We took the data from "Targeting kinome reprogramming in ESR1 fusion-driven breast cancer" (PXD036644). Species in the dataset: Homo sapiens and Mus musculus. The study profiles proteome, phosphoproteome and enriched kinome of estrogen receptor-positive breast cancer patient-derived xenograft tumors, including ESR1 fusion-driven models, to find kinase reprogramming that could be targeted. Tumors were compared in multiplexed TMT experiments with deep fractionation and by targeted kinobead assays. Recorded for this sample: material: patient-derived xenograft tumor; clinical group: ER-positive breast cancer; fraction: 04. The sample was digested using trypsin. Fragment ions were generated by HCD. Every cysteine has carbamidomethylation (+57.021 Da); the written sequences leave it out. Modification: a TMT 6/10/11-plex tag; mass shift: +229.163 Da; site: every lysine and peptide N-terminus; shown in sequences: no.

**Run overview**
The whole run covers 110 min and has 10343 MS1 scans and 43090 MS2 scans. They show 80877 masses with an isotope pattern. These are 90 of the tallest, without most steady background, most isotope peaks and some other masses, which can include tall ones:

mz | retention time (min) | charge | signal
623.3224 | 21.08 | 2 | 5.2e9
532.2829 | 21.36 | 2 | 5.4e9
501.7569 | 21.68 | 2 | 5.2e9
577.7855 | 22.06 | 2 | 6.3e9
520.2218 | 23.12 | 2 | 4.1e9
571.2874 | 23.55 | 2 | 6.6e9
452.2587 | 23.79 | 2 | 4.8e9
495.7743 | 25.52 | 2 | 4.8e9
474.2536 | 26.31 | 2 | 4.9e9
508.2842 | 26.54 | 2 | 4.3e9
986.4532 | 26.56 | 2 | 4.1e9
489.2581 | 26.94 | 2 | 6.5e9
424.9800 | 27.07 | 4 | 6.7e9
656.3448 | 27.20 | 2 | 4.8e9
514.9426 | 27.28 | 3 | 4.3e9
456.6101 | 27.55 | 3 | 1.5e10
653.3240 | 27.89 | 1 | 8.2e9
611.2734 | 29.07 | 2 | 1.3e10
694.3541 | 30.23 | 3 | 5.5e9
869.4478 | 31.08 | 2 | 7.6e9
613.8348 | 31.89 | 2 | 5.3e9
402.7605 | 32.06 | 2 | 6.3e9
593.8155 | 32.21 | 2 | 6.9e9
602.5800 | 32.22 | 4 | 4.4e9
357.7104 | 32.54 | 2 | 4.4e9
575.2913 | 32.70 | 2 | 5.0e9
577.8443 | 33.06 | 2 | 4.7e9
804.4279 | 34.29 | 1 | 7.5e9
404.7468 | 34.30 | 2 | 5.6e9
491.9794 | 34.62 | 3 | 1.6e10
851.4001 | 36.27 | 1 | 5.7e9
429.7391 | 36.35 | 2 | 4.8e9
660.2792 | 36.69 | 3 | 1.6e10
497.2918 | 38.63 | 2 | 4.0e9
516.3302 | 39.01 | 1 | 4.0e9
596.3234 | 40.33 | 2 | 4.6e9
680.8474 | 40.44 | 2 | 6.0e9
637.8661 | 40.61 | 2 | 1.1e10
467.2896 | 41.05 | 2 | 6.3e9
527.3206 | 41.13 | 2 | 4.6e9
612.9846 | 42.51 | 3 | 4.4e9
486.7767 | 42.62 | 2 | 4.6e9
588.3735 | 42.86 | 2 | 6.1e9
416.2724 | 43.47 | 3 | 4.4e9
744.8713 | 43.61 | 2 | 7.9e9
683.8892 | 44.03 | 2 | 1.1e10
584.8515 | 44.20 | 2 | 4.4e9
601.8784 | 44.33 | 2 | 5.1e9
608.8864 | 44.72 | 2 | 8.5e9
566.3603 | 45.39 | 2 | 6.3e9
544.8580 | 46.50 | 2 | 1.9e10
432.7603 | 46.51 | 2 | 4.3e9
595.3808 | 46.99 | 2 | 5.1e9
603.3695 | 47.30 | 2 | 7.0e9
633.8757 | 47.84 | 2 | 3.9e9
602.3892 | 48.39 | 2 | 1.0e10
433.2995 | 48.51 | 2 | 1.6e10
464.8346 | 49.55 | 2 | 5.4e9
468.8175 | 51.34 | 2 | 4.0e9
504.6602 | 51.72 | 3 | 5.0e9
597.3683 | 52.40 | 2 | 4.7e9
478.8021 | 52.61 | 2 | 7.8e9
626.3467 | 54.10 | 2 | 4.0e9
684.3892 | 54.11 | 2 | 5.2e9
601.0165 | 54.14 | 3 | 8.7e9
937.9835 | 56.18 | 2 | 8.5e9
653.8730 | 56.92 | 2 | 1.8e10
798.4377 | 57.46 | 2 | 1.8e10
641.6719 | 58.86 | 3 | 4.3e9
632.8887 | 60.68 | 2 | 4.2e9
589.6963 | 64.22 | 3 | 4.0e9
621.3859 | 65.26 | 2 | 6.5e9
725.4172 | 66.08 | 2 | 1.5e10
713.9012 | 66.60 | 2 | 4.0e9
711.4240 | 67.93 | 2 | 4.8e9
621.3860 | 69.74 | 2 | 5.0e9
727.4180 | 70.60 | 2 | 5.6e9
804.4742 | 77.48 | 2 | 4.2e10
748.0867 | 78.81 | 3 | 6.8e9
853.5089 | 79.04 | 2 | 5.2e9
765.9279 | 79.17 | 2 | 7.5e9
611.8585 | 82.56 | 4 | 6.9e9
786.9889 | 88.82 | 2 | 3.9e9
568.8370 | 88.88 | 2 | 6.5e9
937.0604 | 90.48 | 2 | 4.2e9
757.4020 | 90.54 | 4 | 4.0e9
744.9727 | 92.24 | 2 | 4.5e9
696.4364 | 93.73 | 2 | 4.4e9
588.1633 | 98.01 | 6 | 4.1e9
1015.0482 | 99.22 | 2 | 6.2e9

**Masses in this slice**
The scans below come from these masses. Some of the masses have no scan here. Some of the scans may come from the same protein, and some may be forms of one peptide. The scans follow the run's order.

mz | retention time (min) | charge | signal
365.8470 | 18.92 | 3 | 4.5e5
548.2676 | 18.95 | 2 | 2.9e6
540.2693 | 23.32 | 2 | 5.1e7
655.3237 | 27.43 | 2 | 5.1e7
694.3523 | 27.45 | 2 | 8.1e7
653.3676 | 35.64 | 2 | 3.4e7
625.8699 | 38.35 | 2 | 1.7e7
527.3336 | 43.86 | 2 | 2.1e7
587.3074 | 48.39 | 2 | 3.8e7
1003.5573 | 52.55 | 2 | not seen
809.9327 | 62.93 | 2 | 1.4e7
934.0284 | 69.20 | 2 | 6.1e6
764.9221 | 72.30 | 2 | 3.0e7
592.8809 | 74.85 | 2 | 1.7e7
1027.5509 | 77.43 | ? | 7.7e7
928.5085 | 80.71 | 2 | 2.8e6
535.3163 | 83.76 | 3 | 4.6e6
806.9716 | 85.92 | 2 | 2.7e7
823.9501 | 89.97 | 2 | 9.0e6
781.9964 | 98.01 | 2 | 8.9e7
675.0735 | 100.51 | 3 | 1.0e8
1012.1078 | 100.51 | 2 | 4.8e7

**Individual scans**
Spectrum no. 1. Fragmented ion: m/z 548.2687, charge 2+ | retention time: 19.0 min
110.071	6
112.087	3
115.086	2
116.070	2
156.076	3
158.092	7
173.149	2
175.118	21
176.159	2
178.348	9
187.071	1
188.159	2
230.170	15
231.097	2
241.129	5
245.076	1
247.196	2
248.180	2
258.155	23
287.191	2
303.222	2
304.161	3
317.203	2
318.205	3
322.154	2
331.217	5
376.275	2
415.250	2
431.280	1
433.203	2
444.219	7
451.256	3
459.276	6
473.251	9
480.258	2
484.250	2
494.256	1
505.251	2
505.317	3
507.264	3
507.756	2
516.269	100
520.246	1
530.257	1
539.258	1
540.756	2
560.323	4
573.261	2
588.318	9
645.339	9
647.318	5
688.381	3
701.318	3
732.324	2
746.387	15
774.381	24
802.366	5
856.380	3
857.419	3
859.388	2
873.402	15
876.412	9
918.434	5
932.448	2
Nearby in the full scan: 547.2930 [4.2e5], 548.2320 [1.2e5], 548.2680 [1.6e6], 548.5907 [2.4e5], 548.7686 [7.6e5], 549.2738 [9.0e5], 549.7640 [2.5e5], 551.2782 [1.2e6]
Possible identities:
  TQEGEM[Oxidation]R 0.99
Protein: Endoplasmic reticulum aminopeptidase 1 (Erap1, Q9EQH2, Mus musculus)
Marked peaks:
m/z 175.12: y1
m/z 322.15: y2
m/z 331.22: b1
m/z 459.28: b2
m/z 588.32: b3
m/z 645.34: b4
m/z 774.38: b5
m/z 158.09: y1-NH3
m/z 258.16: y2-CH4SO
m/z 444.22: y4-CH4SO
m/z 573.26: y5-CH4SO
m/z 701.32: y6-CH4SO
m/z 857.42: b6-CH4SO
m/z 303.22: a1
m/z 431.28: a2
m/z 560.32: a3
m/z 746.39: a5
m/z 516.27: parent-CH4SO²⁺
m/z 539.26: parent-H2O²⁺
m/z 112.09: imm. R-NH3
m/z 230.17: intact tag

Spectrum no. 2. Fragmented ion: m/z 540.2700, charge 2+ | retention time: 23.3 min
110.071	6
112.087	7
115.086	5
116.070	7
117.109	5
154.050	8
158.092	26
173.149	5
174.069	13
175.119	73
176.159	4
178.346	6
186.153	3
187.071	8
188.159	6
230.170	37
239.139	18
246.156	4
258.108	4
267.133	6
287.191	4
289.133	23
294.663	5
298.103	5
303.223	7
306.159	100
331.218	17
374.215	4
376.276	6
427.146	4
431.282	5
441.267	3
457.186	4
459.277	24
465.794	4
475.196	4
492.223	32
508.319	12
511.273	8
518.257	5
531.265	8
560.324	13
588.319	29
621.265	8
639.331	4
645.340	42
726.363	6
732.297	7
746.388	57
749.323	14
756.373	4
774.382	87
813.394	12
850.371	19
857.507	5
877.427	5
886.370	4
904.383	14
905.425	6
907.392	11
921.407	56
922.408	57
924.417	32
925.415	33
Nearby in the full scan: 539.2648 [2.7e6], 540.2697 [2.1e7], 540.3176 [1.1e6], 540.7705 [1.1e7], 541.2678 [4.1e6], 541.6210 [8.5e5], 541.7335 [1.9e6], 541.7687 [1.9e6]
Compared with scan 1, this peptide measures about 16.00 Da lighter. The peaks in common include scan 1's b1, b2, b3, b4, b5 and y1. Moved by the same mass: that scan's y2 to 306.16.
Possible identities:
  TQEGEMR 0.99
Protein: Endoplasmic reticulum aminopeptidase 1 (Erap1, Q9EQH2, Mus musculus)
Marked peaks:
m/z 175.12: y1
m/z 306.16: y2
m/z 492.22: y4
m/z 621.27: y5
m/z 749.32: y6
m/z 331.22: b1
m/z 459.28: b2
m/z 588.32: b3
m/z 645.34: b4
m/z 774.38: b5
m/z 905.43: b6
m/z 158.09: y1-NH3
m/z 289.13: y2-NH3
m/z 475.20: y4-NH3
m/z 732.30: y6-NH3
m/z 441.27: b2-H2O
m/z 756.37: b5-H2O
m/z 303.22: a1
m/z 431.28: a2
m/z 560.32: a3
m/z 746.39: a5
m/z 877.43: a6
m/z 531.27: parent-H2O²⁺
m/z 187.07: internal-EG
m/z 258.11: internal-QE
m/z 112.09: imm. R-NH3
m/z 230.17: intact tag

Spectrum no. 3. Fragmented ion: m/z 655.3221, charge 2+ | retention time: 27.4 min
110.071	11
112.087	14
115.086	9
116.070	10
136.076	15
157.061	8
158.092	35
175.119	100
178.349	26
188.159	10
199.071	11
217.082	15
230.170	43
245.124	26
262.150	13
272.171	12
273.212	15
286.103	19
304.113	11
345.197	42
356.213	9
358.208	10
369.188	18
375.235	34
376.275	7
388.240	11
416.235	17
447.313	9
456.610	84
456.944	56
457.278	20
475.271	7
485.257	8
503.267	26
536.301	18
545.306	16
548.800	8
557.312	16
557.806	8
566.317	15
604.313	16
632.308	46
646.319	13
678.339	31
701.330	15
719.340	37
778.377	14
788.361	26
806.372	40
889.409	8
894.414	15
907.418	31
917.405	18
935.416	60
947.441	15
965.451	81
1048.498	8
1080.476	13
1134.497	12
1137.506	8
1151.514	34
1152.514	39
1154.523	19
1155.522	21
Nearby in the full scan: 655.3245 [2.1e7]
Possible identities:
  DASESSELSR 0.99
Protein: Rab GTPase-binding effector protein 2 (Rabep2, Q91WG2, Mus musculus)
Marked peaks:
m/z 175.12: y1
m/z 262.15: y2
m/z 375.24: y3
m/z 678.34: y6
m/z 894.41: y8
m/z 965.45: y9
m/z 345.20: b1
m/z 416.24: b2
m/z 503.27: b3
m/z 632.31: b4
m/z 719.34: b5
m/z 806.37: b6
m/z 935.42: b7
m/z 1048.50: b8
m/z 158.09: y1-NH3
m/z 245.12: y2-NH3
m/z 358.21: y3-NH3
m/z 947.44: y9-H2O
m/z 485.26: b3-H2O
m/z 701.33: b5-H2O
m/z 788.36: b6-H2O
m/z 917.41: b7-H2O
m/z 388.24: a2
m/z 475.27: a3
m/z 604.31: a4
m/z 778.38: a6
m/z 907.42: a7
m/z 646.32: parent-H2O²⁺
m/z 199.07: internal-SE-H2O
m/z 217.08: internal-SE
m/z 286.10: internal-SES-H2O
m/z 304.11: internal-SES
m/z 112.09: imm. R-NH3
m/z 230.17: intact tag

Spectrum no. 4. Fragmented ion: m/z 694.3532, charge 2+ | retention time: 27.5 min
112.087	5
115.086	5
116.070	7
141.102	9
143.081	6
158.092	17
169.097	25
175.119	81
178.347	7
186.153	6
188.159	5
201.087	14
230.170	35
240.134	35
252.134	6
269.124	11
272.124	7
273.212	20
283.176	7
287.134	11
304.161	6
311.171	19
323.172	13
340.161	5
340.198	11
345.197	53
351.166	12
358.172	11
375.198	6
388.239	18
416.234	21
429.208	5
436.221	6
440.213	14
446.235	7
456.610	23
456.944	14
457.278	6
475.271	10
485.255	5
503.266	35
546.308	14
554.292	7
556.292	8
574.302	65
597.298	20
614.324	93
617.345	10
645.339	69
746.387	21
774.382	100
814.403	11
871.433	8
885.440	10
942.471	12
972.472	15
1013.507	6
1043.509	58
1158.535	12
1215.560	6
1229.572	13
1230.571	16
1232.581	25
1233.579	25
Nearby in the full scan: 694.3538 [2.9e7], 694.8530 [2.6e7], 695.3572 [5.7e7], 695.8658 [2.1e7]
Possible identities:
  DASAAEPAAAER 0.99
Protein: Zinc finger HIT domain-containing protein 2 (ZNHIT2, Q9UHR6, Homo sapiens)
Marked peaks:
m/z 175.12: y1
m/z 304.16: y2
m/z 375.20: y3
m/z 446.24: y4
m/z 614.32: y6
m/z 814.40: y8
m/z 885.44: y9
m/z 972.47: y10
m/z 1043.51: y11
m/z 345.20: b1
m/z 416.23: b2
m/z 503.27: b3
m/z 574.30: b4
m/z 645.34: b5
m/z 774.38: b6
m/z 871.43: b7
m/z 942.47: b8
m/z 1013.51: b9
m/z 158.09: y1-NH3
m/z 287.13: y2-NH3
m/z 358.17: y3-NH3
m/z 429.21: y4-NH3
m/z 597.30: y6-NH3
m/z 485.26: b3-H2O
m/z 556.29: b4-H2O
m/z 388.24: a2
m/z 475.27: a3
m/z 546.31: a4
m/z 617.35: a5
m/z 746.39: a6
m/z 115.09: internal-AA-CO
m/z 141.10: internal-PA-CO
m/z 143.08: internal-AA
m/z 169.10: internal-PA
m/z 201.09: internal-AE
m/z 240.13: internal-PAA
m/z 272.12: internal-AAE
m/z 311.17: internal-PAAA
m/z 440.21: internal-PAAAE
m/z 112.09: imm. R-NH3
m/z 230.17: intact tag

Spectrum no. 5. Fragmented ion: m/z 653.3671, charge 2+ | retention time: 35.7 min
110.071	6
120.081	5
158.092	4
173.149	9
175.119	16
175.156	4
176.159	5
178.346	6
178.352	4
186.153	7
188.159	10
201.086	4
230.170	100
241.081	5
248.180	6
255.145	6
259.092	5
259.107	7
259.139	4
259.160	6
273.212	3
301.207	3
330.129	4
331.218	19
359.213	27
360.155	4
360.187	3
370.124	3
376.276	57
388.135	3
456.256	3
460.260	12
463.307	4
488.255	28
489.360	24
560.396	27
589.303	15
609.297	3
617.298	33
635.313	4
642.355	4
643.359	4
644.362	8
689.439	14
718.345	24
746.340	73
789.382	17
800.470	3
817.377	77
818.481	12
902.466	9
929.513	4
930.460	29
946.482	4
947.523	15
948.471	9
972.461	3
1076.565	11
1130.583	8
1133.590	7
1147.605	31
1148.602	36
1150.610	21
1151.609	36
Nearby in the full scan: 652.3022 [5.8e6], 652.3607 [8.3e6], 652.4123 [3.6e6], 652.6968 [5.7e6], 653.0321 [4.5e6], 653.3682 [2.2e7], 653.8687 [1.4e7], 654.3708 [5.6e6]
Possible identities:
  EEEEAIK 0.90
  EEEEALK 0.10
Protein: E3 ubiquitin-protein ligase MYCBP2 (MYCBP2, O75592, Homo sapiens) (or a close relative)
Marked peaks, assuming the first:
m/z 376.28: y1
m/z 489.36: y2
m/z 560.40: y3
m/z 689.44: y4
m/z 818.48: y5
m/z 947.52: y6
m/z 359.21: b1
m/z 488.26: b2
m/z 617.30: b3
m/z 746.34: b4
m/z 817.38: b5
m/z 930.46: b6
m/z 800.47: y5-H2O
m/z 929.51: y6-H2O
m/z 331.22: a1
m/z 460.26: a2
m/z 589.30: a3
m/z 718.35: a4
m/z 789.38: a5
m/z 902.47: a6
m/z 644.36: parent-H2O²⁺
m/z 201.09: internal-EA
m/z 241.08: internal-EE-H2O
m/z 259.09: internal-EE
m/z 330.13: internal-EEA
m/z 370.12: internal-EEE-H2O
m/z 388.14: internal-EEE
m/z 230.17: intact tag

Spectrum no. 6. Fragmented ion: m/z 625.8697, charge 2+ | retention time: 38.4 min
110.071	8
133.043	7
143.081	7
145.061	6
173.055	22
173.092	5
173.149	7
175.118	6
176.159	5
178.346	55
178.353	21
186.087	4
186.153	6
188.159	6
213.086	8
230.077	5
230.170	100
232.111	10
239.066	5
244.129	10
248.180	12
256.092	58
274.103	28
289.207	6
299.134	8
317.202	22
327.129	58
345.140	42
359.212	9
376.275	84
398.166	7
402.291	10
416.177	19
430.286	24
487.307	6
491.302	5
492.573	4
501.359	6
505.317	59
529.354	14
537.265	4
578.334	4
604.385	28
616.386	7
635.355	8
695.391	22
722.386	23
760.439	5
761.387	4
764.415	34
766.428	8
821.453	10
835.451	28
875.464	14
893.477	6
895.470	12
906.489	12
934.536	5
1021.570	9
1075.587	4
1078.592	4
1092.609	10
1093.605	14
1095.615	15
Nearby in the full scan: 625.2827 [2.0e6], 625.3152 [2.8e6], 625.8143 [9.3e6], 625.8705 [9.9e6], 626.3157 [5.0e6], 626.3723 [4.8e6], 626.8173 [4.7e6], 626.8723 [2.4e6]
Possible identities:
  SLVSGSDK 0.99
Protein: Centriole and centriolar satellite protein OFD1 (OFD1, O75665, Homo sapiens)
Marked peaks:
m/z 376.28: y1
m/z 491.30: y2
m/z 578.33: y3
m/z 635.36: y4
m/z 722.39: y5
m/z 821.45: y6
m/z 934.54: y7
m/z 317.20: b1
m/z 430.29: b2
m/z 529.35: b3
m/z 616.39: b4
m/z 760.44: b6
m/z 875.46: b7
m/z 289.21: a1
m/z 402.29: a2
m/z 501.36: a3
m/z 244.13: internal-VSG
m/z 230.17: intact tag

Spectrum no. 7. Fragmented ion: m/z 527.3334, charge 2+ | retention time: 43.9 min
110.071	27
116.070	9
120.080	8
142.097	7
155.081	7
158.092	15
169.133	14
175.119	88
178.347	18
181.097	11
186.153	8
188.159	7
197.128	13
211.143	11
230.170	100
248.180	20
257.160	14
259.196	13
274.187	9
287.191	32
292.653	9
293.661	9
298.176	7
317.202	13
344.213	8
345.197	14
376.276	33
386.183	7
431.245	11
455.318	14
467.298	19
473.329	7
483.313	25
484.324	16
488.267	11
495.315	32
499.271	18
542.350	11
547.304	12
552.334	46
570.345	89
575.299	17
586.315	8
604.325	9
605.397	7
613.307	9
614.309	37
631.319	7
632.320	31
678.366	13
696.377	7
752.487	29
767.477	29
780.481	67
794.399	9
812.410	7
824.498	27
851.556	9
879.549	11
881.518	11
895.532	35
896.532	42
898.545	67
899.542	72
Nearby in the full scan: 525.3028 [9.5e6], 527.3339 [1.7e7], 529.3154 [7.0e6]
Possible identities:
  GPVSPLVR 0.98
Protein: Zinc finger HIT domain-containing protein 2 (ZNHIT2, Q9UHR6, Homo sapiens)
Marked peaks:
m/z 175.12: y1
m/z 274.19: y2
m/z 484.32: y4
m/z 767.48: y7
m/z 287.19: b1
m/z 483.31: b3
m/z 570.35: b4
m/z 780.48: b6
m/z 879.55: b7
m/z 158.09: y1-NH3
m/z 257.16: y2-NH3
m/z 467.30: y4-NH3
m/z 552.33: b4-H2O
m/z 259.20: a1
m/z 455.32: a3
m/z 542.35: a4
m/z 752.49: a6
m/z 851.56: a7
m/z 298.18: internal-SPL
m/z 230.17: intact tag

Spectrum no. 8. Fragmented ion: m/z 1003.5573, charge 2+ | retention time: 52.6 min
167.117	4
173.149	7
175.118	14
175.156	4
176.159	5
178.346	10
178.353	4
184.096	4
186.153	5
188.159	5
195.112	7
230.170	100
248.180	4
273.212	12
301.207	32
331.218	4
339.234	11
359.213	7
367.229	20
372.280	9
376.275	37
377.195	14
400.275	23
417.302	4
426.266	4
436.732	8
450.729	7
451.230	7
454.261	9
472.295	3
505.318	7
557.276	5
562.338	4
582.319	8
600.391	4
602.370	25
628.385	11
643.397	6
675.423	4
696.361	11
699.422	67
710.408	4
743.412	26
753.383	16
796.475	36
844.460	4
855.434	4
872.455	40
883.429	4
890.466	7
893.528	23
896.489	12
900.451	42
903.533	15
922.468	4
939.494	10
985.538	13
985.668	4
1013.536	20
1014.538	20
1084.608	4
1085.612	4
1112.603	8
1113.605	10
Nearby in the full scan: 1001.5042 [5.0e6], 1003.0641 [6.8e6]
Possible identities:
  HSQNGFIVPPPPEK as its M+1 isotope 0.90
Protein: Sorting nexin-1 (Snx1, Q9WV80, Mus musculus)
Marked peaks:
m/z 376.28: y1
m/z 505.32: y2
m/z 602.37: y3
m/z 699.42: y4
m/z 796.48: y5
m/z 893.53: y6
m/z 367.23: b1
m/z 454.26: b2
m/z 582.32: b3
m/z 696.36: b4
m/z 753.38: b5
m/z 900.45: b6
m/z 1013.54: b7
m/z 1112.60: b8
m/z 883.43: b6-NH3
m/z 339.23: a1
m/z 426.27: a2
m/z 872.46: a6
m/z 985.54: a7
m/z 1084.61: a8
m/z 167.12: internal-PP-CO
m/z 195.11: internal-PP
m/z 230.17: intact tag
m/z 1014.54: b7 M+1
m/z 1085.61: a8 M+1
m/z 1113.61: b8 M+1

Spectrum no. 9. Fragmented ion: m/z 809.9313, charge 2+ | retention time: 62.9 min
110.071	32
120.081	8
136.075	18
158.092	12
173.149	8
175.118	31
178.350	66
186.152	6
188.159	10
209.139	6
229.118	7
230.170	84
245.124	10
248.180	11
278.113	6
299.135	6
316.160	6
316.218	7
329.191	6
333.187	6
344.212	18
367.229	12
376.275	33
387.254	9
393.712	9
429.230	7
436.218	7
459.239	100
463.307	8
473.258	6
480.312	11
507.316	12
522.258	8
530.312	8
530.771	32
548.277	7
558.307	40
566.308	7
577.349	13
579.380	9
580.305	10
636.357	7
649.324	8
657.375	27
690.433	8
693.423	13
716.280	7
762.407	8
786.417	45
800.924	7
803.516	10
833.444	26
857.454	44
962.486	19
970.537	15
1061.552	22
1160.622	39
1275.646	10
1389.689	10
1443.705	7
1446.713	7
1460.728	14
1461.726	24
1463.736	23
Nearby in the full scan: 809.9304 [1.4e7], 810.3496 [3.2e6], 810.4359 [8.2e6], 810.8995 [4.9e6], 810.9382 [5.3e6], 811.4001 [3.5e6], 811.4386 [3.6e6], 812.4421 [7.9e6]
Possible identities:
  NDVVEALTGSAASR 0.99
Protein: Centriole and centriolar satellite protein OFD1 (OFD1, O75665, Homo sapiens)
Marked peaks:
m/z 175.12: y1
m/z 333.19: y3
m/z 548.28: y6
m/z 649.32: y7
m/z 762.41: y8
m/z 833.44: y9
m/z 962.49: y10
m/z 1061.55: y11
m/z 1160.62: y12
m/z 1275.65: y13
m/z 344.21: b1
m/z 459.24: b2
m/z 558.31: b3
m/z 657.38: b4
m/z 786.42: b5
m/z 857.45: b6
m/z 970.54: b7
m/z 158.09: y1-NH3
m/z 245.12: y2-NH3
m/z 316.16: y3-NH3
m/z 316.22: a1
m/z 530.31: a3
m/z 800.92: parent-H2O²⁺
m/z 229.12: internal-VE
m/z 230.17: intact tag

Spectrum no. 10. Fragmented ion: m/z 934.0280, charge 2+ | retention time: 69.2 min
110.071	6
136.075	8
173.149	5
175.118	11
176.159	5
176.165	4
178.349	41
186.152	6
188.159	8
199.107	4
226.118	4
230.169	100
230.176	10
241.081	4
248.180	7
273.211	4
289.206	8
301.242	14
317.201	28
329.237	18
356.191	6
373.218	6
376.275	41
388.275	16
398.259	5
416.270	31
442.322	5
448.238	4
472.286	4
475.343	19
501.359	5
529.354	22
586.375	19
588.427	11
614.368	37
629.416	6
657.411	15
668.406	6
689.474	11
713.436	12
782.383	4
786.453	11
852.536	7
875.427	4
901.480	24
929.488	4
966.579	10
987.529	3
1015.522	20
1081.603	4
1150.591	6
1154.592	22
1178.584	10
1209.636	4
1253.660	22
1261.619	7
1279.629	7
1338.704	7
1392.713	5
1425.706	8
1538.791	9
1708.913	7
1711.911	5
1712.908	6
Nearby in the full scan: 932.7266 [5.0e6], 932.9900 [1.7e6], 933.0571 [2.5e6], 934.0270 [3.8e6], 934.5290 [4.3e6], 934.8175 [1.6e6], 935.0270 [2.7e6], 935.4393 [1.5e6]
Possible identities:
  VLGDVPGACTPVVPTR 0.90
Protein: Zinc finger HIT domain-containing protein 2 (ZNHIT2, Q9UHR6, Homo sapiens)
Marked peaks:
m/z 175.12: y1
m/z 373.22: y3
m/z 472.29: y4
m/z 668.41: y6
m/z 929.49: y8
m/z 1154.59: y11
m/z 1253.66: y12
m/z 1425.71: y14
m/z 1538.79: y15
m/z 329.24: b1
m/z 442.32: b2
m/z 614.37: b4
m/z 713.44: b5
m/z 356.19: y3-NH3
m/z 301.24: a1
m/z 586.38: a4
m/z 226.12: internal-PGA
m/z 230.17: intact tag

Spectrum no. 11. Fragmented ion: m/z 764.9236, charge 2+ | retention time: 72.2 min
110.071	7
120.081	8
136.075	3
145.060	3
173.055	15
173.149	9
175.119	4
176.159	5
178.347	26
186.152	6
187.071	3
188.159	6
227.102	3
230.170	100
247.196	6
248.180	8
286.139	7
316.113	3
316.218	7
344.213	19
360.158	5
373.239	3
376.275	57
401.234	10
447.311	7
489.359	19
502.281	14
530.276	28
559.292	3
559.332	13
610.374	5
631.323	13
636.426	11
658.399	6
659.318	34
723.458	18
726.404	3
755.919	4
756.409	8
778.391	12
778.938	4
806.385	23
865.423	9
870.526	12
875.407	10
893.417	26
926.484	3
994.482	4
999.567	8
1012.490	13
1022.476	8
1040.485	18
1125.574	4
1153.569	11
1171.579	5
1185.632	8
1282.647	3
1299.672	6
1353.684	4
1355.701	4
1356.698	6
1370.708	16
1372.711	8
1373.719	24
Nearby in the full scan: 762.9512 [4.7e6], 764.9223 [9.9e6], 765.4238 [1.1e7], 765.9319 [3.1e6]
Possible identities:
  NGEEFSFLK 0.99
Protein: Neuroserpin (SERPINI1, Q99574, Homo sapiens)
Marked peaks:
m/z 376.28: y1
m/z 489.36: y2
m/z 636.43: y3
m/z 723.46: y4
m/z 870.53: y5
m/z 999.57: y6
m/z 1185.63: y8
m/z 344.21: b1
m/z 401.23: b2
m/z 530.28: b3
m/z 659.32: b4
m/z 806.39: b5
m/z 893.42: b6
m/z 1040.49: b7
m/z 1153.57: b8
m/z 875.41: b6-H2O
m/z 1022.48: b7-H2O
m/z 316.22: a1
m/z 373.24: a2
m/z 502.28: a3
m/z 631.32: a4
m/z 778.39: a5
m/z 865.42: a6
m/z 1012.49: a7
m/z 1125.57: a8
m/z 755.92: parent-H2O²⁺
m/z 756.41: parent-NH3²⁺
m/z 187.07: internal-GE
m/z 316.11: internal-GEE
m/z 120.08: imm. F
m/z 230.17: intact tag

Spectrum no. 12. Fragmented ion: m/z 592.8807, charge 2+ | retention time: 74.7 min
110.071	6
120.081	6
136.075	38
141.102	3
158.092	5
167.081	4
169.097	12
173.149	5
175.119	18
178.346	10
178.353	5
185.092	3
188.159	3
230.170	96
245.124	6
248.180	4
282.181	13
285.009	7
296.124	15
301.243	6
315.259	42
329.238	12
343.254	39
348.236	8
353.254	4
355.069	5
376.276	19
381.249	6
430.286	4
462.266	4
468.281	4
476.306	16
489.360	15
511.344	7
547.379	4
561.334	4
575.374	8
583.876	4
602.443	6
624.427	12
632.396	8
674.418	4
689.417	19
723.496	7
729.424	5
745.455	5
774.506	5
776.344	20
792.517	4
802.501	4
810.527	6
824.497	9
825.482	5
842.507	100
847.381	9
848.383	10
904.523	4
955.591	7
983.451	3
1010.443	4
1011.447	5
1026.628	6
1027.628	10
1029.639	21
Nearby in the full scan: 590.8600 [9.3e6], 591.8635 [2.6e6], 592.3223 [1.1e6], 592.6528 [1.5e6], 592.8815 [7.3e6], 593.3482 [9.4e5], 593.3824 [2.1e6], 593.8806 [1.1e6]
Possible identities:
  IPAIVSLSR 0.99
Protein: Zinc finger HIT domain-containing protein 2 (ZNHIT2, Q9UHR6, Homo sapiens)
Marked peaks:
m/z 175.12: y1
m/z 462.27: y4
m/z 561.33: y5
m/z 674.42: y6
m/z 745.46: y7
m/z 842.51: y8
m/z 343.25: b1
m/z 511.34: b3
m/z 624.43: b4
m/z 723.50: b5
m/z 810.53: b6
m/z 158.09: y1-NH3
m/z 245.12: y2-NH3
m/z 824.50: y8-H2O
m/z 825.48: y8-NH3
m/z 792.52: b6-H2O
m/z 315.26: a1
m/z 583.88: parent-H2O²⁺
m/z 282.18: internal-PAI
m/z 381.25: internal-PAIV
m/z 468.28: internal-PAIVS
m/z 230.17: intact tag

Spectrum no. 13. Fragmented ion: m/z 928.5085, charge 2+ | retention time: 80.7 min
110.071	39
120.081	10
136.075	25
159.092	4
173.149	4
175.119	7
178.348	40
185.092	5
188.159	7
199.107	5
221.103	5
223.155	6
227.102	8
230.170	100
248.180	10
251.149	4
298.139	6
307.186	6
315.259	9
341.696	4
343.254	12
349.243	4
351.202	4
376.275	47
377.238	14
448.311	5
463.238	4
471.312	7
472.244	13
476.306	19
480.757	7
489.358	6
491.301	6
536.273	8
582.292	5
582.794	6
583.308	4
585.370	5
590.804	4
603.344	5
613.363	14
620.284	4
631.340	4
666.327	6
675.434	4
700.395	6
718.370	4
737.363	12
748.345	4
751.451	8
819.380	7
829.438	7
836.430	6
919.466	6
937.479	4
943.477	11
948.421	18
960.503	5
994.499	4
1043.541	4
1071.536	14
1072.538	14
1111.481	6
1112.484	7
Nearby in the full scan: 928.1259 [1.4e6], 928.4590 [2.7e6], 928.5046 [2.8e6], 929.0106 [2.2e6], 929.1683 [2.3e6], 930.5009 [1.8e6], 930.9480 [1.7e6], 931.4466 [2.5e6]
Possible identities:
  LQCSFQTSWLK 0.99
Protein: Zinc finger and BTB domain-containing protein 10 (ZBTB10, Q96DT7, Homo sapiens)
Marked peaks:
m/z 376.28: y1
m/z 489.36: y2
m/z 675.43: y3
m/z 343.25: b1
m/z 471.31: b2
m/z 631.34: b3
m/z 718.37: b4
m/z 315.26: a1
m/z 603.34: a3
m/z 120.08: imm. F
m/z 159.09: imm. W
m/z 230.17: intact tag

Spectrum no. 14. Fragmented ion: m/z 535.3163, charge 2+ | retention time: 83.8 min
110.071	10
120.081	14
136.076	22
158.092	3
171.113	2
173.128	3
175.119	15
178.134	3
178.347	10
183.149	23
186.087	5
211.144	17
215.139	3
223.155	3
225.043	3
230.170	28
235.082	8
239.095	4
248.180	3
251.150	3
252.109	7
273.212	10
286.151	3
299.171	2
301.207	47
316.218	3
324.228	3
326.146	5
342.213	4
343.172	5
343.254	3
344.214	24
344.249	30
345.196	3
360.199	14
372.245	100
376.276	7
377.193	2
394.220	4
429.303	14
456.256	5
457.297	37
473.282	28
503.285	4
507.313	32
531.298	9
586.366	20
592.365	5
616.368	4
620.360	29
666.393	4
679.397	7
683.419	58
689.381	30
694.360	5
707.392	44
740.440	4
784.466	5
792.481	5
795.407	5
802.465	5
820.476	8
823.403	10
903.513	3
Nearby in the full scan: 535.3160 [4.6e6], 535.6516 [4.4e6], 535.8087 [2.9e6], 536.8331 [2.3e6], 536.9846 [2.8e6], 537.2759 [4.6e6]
Possible identities: none found
Several fragments fit a peptide of similar m/z: NIYSLTPLLGQR, charge 3, m/z 535.32; its peaks: y1 175.12, y3 360.20, b2 457.30, y4 473.28, y5 586.37, b3 620.36, y6 683.42, b4 707.39, y7 784.47, b5 820.48

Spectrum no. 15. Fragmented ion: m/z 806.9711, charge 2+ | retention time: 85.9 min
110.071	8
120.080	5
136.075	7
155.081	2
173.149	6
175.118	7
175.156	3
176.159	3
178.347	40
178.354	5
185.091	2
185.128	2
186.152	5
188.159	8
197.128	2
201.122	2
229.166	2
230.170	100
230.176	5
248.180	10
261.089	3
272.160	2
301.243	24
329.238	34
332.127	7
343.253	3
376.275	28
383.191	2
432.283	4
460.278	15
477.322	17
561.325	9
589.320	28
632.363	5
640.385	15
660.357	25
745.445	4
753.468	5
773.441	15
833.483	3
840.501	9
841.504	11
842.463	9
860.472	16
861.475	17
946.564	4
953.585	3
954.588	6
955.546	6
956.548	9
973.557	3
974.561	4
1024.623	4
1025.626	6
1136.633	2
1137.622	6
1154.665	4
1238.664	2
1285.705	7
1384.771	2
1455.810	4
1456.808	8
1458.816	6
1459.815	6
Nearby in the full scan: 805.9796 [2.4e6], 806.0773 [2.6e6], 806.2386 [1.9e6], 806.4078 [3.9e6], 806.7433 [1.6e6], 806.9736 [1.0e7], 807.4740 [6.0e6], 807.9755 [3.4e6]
Possible identities:
  VMEALSLYTK 0.99
Protein: Signal transducing adapter molecule 1 (STAM, Q92783, Homo sapiens)
Marked peaks:
m/z 376.28: y1
m/z 477.32: y2
m/z 640.39: y3
m/z 753.47: y4
m/z 840.50: y5
m/z 953.59: y6
m/z 1024.62: y7
m/z 329.24: b1
m/z 460.28: b2
m/z 589.32: b3
m/z 660.36: b4
m/z 773.44: b5
m/z 860.47: b6
m/z 973.56: b7
m/z 842.46: b6-H2O
m/z 955.55: b7-H2O
m/z 301.24: a1
m/z 432.28: a2
m/z 561.33: a3
m/z 632.36: a4
m/z 745.45: a5
m/z 185.13: internal-AL
m/z 201.12: internal-LS
m/z 261.09: internal-ME
m/z 272.16: internal-ALS
m/z 332.13: internal-MEA
m/z 136.08: imm. Y
m/z 230.17: intact tag
m/z 861.48: b6 M+1

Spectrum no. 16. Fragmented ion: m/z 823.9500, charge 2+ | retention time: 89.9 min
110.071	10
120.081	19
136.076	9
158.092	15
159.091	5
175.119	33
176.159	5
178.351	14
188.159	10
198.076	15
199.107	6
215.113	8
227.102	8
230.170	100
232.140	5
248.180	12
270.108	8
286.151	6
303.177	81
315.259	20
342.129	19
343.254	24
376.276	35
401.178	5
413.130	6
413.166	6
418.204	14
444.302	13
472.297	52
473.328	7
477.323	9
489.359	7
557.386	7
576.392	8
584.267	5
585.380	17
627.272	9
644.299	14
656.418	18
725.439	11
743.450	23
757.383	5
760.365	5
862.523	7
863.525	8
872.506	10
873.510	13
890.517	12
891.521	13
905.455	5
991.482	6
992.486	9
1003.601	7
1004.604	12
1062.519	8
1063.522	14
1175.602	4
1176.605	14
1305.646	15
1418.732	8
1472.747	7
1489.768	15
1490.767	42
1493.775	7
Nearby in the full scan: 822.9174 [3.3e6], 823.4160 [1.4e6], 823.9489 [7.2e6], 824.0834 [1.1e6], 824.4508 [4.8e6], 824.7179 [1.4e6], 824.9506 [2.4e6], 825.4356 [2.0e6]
Possible identities:
  LEIASFLPEDAGR 0.99
Protein: Fibroblast growth factor receptor 4 (FGFR4, P22455, Homo sapiens)
Marked peaks:
m/z 175.12: y1
m/z 232.14: y2
m/z 303.18: y3
m/z 418.20: y4
m/z 644.30: y6
m/z 757.38: y7
m/z 991.48: y9
m/z 1062.52: y10
m/z 1175.60: y11
m/z 343.25: b1
m/z 472.30: b2
m/z 585.38: b3
m/z 656.42: b4
m/z 743.45: b5
m/z 890.52: b6
m/z 1003.60: b7
m/z 158.09: y1-NH3
m/z 215.11: y2-NH3
m/z 286.15: y3-NH3
m/z 401.18: y4-NH3
m/z 627.27: y6-NH3
m/z 725.44: b5-H2O
m/z 872.51: b6-H2O
m/z 315.26: a1
m/z 444.30: a2
m/z 557.39: a3
m/z 862.52: a6
m/z 199.11: internal-PE-CO
m/z 227.10: internal-PE
m/z 342.13: internal-PED
m/z 413.17: internal-PEDA
m/z 120.08: imm. F
m/z 230.17: intact tag
m/z 891.52: b6 M+1

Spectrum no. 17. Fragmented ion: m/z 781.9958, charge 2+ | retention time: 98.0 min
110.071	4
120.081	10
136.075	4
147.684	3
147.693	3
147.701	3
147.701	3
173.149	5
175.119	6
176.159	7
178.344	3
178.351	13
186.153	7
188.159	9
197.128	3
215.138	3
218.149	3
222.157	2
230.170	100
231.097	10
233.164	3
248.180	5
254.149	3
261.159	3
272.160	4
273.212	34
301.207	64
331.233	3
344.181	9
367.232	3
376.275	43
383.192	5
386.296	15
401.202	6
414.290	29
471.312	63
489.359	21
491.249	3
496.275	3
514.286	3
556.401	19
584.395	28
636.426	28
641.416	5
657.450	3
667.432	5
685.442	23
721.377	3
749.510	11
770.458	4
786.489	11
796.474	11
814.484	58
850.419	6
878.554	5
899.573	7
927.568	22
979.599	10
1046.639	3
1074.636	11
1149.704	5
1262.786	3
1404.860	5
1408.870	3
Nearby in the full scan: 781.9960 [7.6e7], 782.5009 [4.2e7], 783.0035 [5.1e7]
Possible identities:
  ALGITEIFIK 0.99
Protein: Neuroserpin (SERPINI1, Q99574, Homo sapiens)
Marked peaks:
m/z 376.28: y1
m/z 489.36: y2
m/z 636.43: y3
m/z 749.51: y4
m/z 878.55: y5
m/z 979.60: y6
m/z 1149.70: y8
m/z 1262.79: y9
m/z 301.21: b1
m/z 414.29: b2
m/z 471.31: b3
m/z 584.40: b4
m/z 685.44: b5
m/z 814.48: b6
m/z 927.57: b7
m/z 1074.64: b8
m/z 667.43: b5-H2O
m/z 796.47: b6-H2O
m/z 273.21: a1
m/z 386.30: a2
m/z 556.40: a4
m/z 657.45: a5
m/z 786.49: a6
m/z 899.57: a7
m/z 1046.64: a8
m/z 197.13: internal-IT-H2O
m/z 215.14: internal-IT
m/z 231.10: internal-TE
m/z 233.16: internal-IF-CO
m/z 254.15: internal-GIT-H2O
m/z 261.16: internal-IF
m/z 272.16: internal-GIT
m/z 344.18: internal-ITE
m/z 401.20: internal-GITE
m/z 491.25: internal-TEIF
m/z 120.08: imm. F
m/z 230.17: intact tag

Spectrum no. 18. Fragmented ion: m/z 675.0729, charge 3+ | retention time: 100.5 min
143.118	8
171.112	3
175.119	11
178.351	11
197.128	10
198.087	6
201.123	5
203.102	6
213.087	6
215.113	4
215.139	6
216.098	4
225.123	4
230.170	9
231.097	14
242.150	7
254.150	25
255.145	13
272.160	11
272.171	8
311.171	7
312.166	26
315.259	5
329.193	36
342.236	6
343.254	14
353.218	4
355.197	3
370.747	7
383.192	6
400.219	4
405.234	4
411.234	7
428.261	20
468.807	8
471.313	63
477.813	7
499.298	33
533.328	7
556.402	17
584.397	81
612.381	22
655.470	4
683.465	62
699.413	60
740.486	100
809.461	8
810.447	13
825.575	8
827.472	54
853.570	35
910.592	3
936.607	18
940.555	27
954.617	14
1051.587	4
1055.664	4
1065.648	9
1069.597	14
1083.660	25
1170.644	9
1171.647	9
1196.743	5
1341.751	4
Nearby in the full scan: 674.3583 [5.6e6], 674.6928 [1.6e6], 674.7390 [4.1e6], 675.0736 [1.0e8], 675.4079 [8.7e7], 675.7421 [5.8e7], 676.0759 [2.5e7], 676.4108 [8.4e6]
Possible identities:
  IQIVGLTELQSLAVGPR 0.99
Protein: Chitobiosyldiphosphodolichol beta-mannosyltransferase (ALG1, Q9BT22, Homo sapiens)
Marked peaks:
m/z 175.12: y1
m/z 272.17: y2
m/z 329.19: y3
m/z 428.26: y4
m/z 499.30: y5
m/z 612.38: y6
m/z 699.41: y7
m/z 827.47: y8
m/z 940.56: y9
m/z 1069.60: y10
m/z 1170.64: y11
m/z 343.25: b1
m/z 471.31: b2
m/z 584.40: b3
m/z 683.47: b4
m/z 740.49: b5
m/z 853.57: b6
m/z 954.62: b7
m/z 1083.66: b8
m/z 1196.74: b9
m/z 255.15: y2-NH3
m/z 312.17: y3-NH3
m/z 411.23: y4-NH3
m/z 809.46: y8-H2O
m/z 810.45: y8-NH3
m/z 405.23: y8-H2O²⁺
m/z 1051.59: y10-H2O
m/z 936.61: b7-H2O
m/z 1065.65: b8-H2O
m/z 315.26: a1
m/z 556.40: a3
m/z 655.47: a4
m/z 825.58: a6
m/z 1055.66: a8
m/z 143.12: internal-GL-CO
m/z 171.11: internal-GL
m/z 197.13: internal-LT-H2O
m/z 198.09: internal-QS-H2O
m/z 201.12: internal-SL
m/z 203.10: internal-TE-CO
m/z 213.09: internal-TE-H2O
m/z 215.14: internal-LT
m/z 216.10: internal-QS
m/z 231.10: internal-TE
m/z 242.15: internal-QI
m/z 254.15: internal-VGP
m/z 272.16: internal-GLT
m/z 400.22: internal-QSLA
m/z 230.17: intact tag
m/z 1171.65: y11 M+1

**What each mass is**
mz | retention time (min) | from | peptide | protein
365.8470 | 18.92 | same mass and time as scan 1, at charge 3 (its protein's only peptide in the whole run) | TQEGEM[Oxidation]R | Erap1 (rests on one peptide)
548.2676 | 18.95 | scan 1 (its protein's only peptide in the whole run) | TQEGEM[Oxidation]R | Erap1 (rests on one peptide)
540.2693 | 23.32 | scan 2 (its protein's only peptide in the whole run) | TQEGEMR | Erap1 (rests on one peptide)
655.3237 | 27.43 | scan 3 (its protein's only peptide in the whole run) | DASESSELSR | Rabep2 (rests on one peptide)
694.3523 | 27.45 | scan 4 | DASAAEPAAAER | ZNHIT2
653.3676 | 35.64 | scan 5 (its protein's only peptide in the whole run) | EEEEAIK | MYCBP2 (or a close relative) (rests on one peptide)
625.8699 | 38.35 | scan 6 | SLVSGSDK | OFD1
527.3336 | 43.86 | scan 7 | GPVSPLVR | ZNHIT2
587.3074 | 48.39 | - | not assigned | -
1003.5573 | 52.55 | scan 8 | HSQNGFIVPPPPEK as its M+1 isotope | Snx1
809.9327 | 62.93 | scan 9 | NDVVEALTGSAASR | OFD1
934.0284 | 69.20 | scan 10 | VLGDVPGACTPVVPTR | ZNHIT2
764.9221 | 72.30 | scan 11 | NGEEFSFLK | SERPINI1
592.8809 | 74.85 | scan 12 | IPAIVSLSR | ZNHIT2
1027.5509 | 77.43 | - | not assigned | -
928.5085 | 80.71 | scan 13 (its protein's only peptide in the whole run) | LQCSFQTSWLK | ZBTB10 (rests on one peptide)
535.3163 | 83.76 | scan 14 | not assigned | -
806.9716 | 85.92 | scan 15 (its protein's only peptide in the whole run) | VMEALSLYTK | STAM (rests on one peptide)
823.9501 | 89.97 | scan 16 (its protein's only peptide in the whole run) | LEIASFLPEDAGR | FGFR4 (rests on one peptide)
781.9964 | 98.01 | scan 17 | ALGITEIFIK | SERPINI1
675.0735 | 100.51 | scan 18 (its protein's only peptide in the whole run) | IQIVGLTELQSLAVGPR | ALG1 (rests on one peptide)
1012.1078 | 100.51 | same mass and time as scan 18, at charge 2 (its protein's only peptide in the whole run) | IQIVGLTELQSLAVGPR | ALG1 (rests on one peptide)

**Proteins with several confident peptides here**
- Scans 4, 7, 10 and 12: 4 peptides of Zinc finger HIT domain-containing protein 2 (ZNHIT2, Q9UHR6, Homo sapiens). These scans cover residues 168-212 of its 403 residues.
- Scans 6 and 9: 2 peptides of Centriole and centriolar satellite protein OFD1 (OFD1, O75665, Homo sapiens). These scans cover residues 126-133 and 711-724 of its 1012 residues.
- Scans 11 and 17: 2 peptides of Neuroserpin (SERPINI1, Q99574, Homo sapiens). These scans cover residues 83-91 and 309-318 of its 410 residues.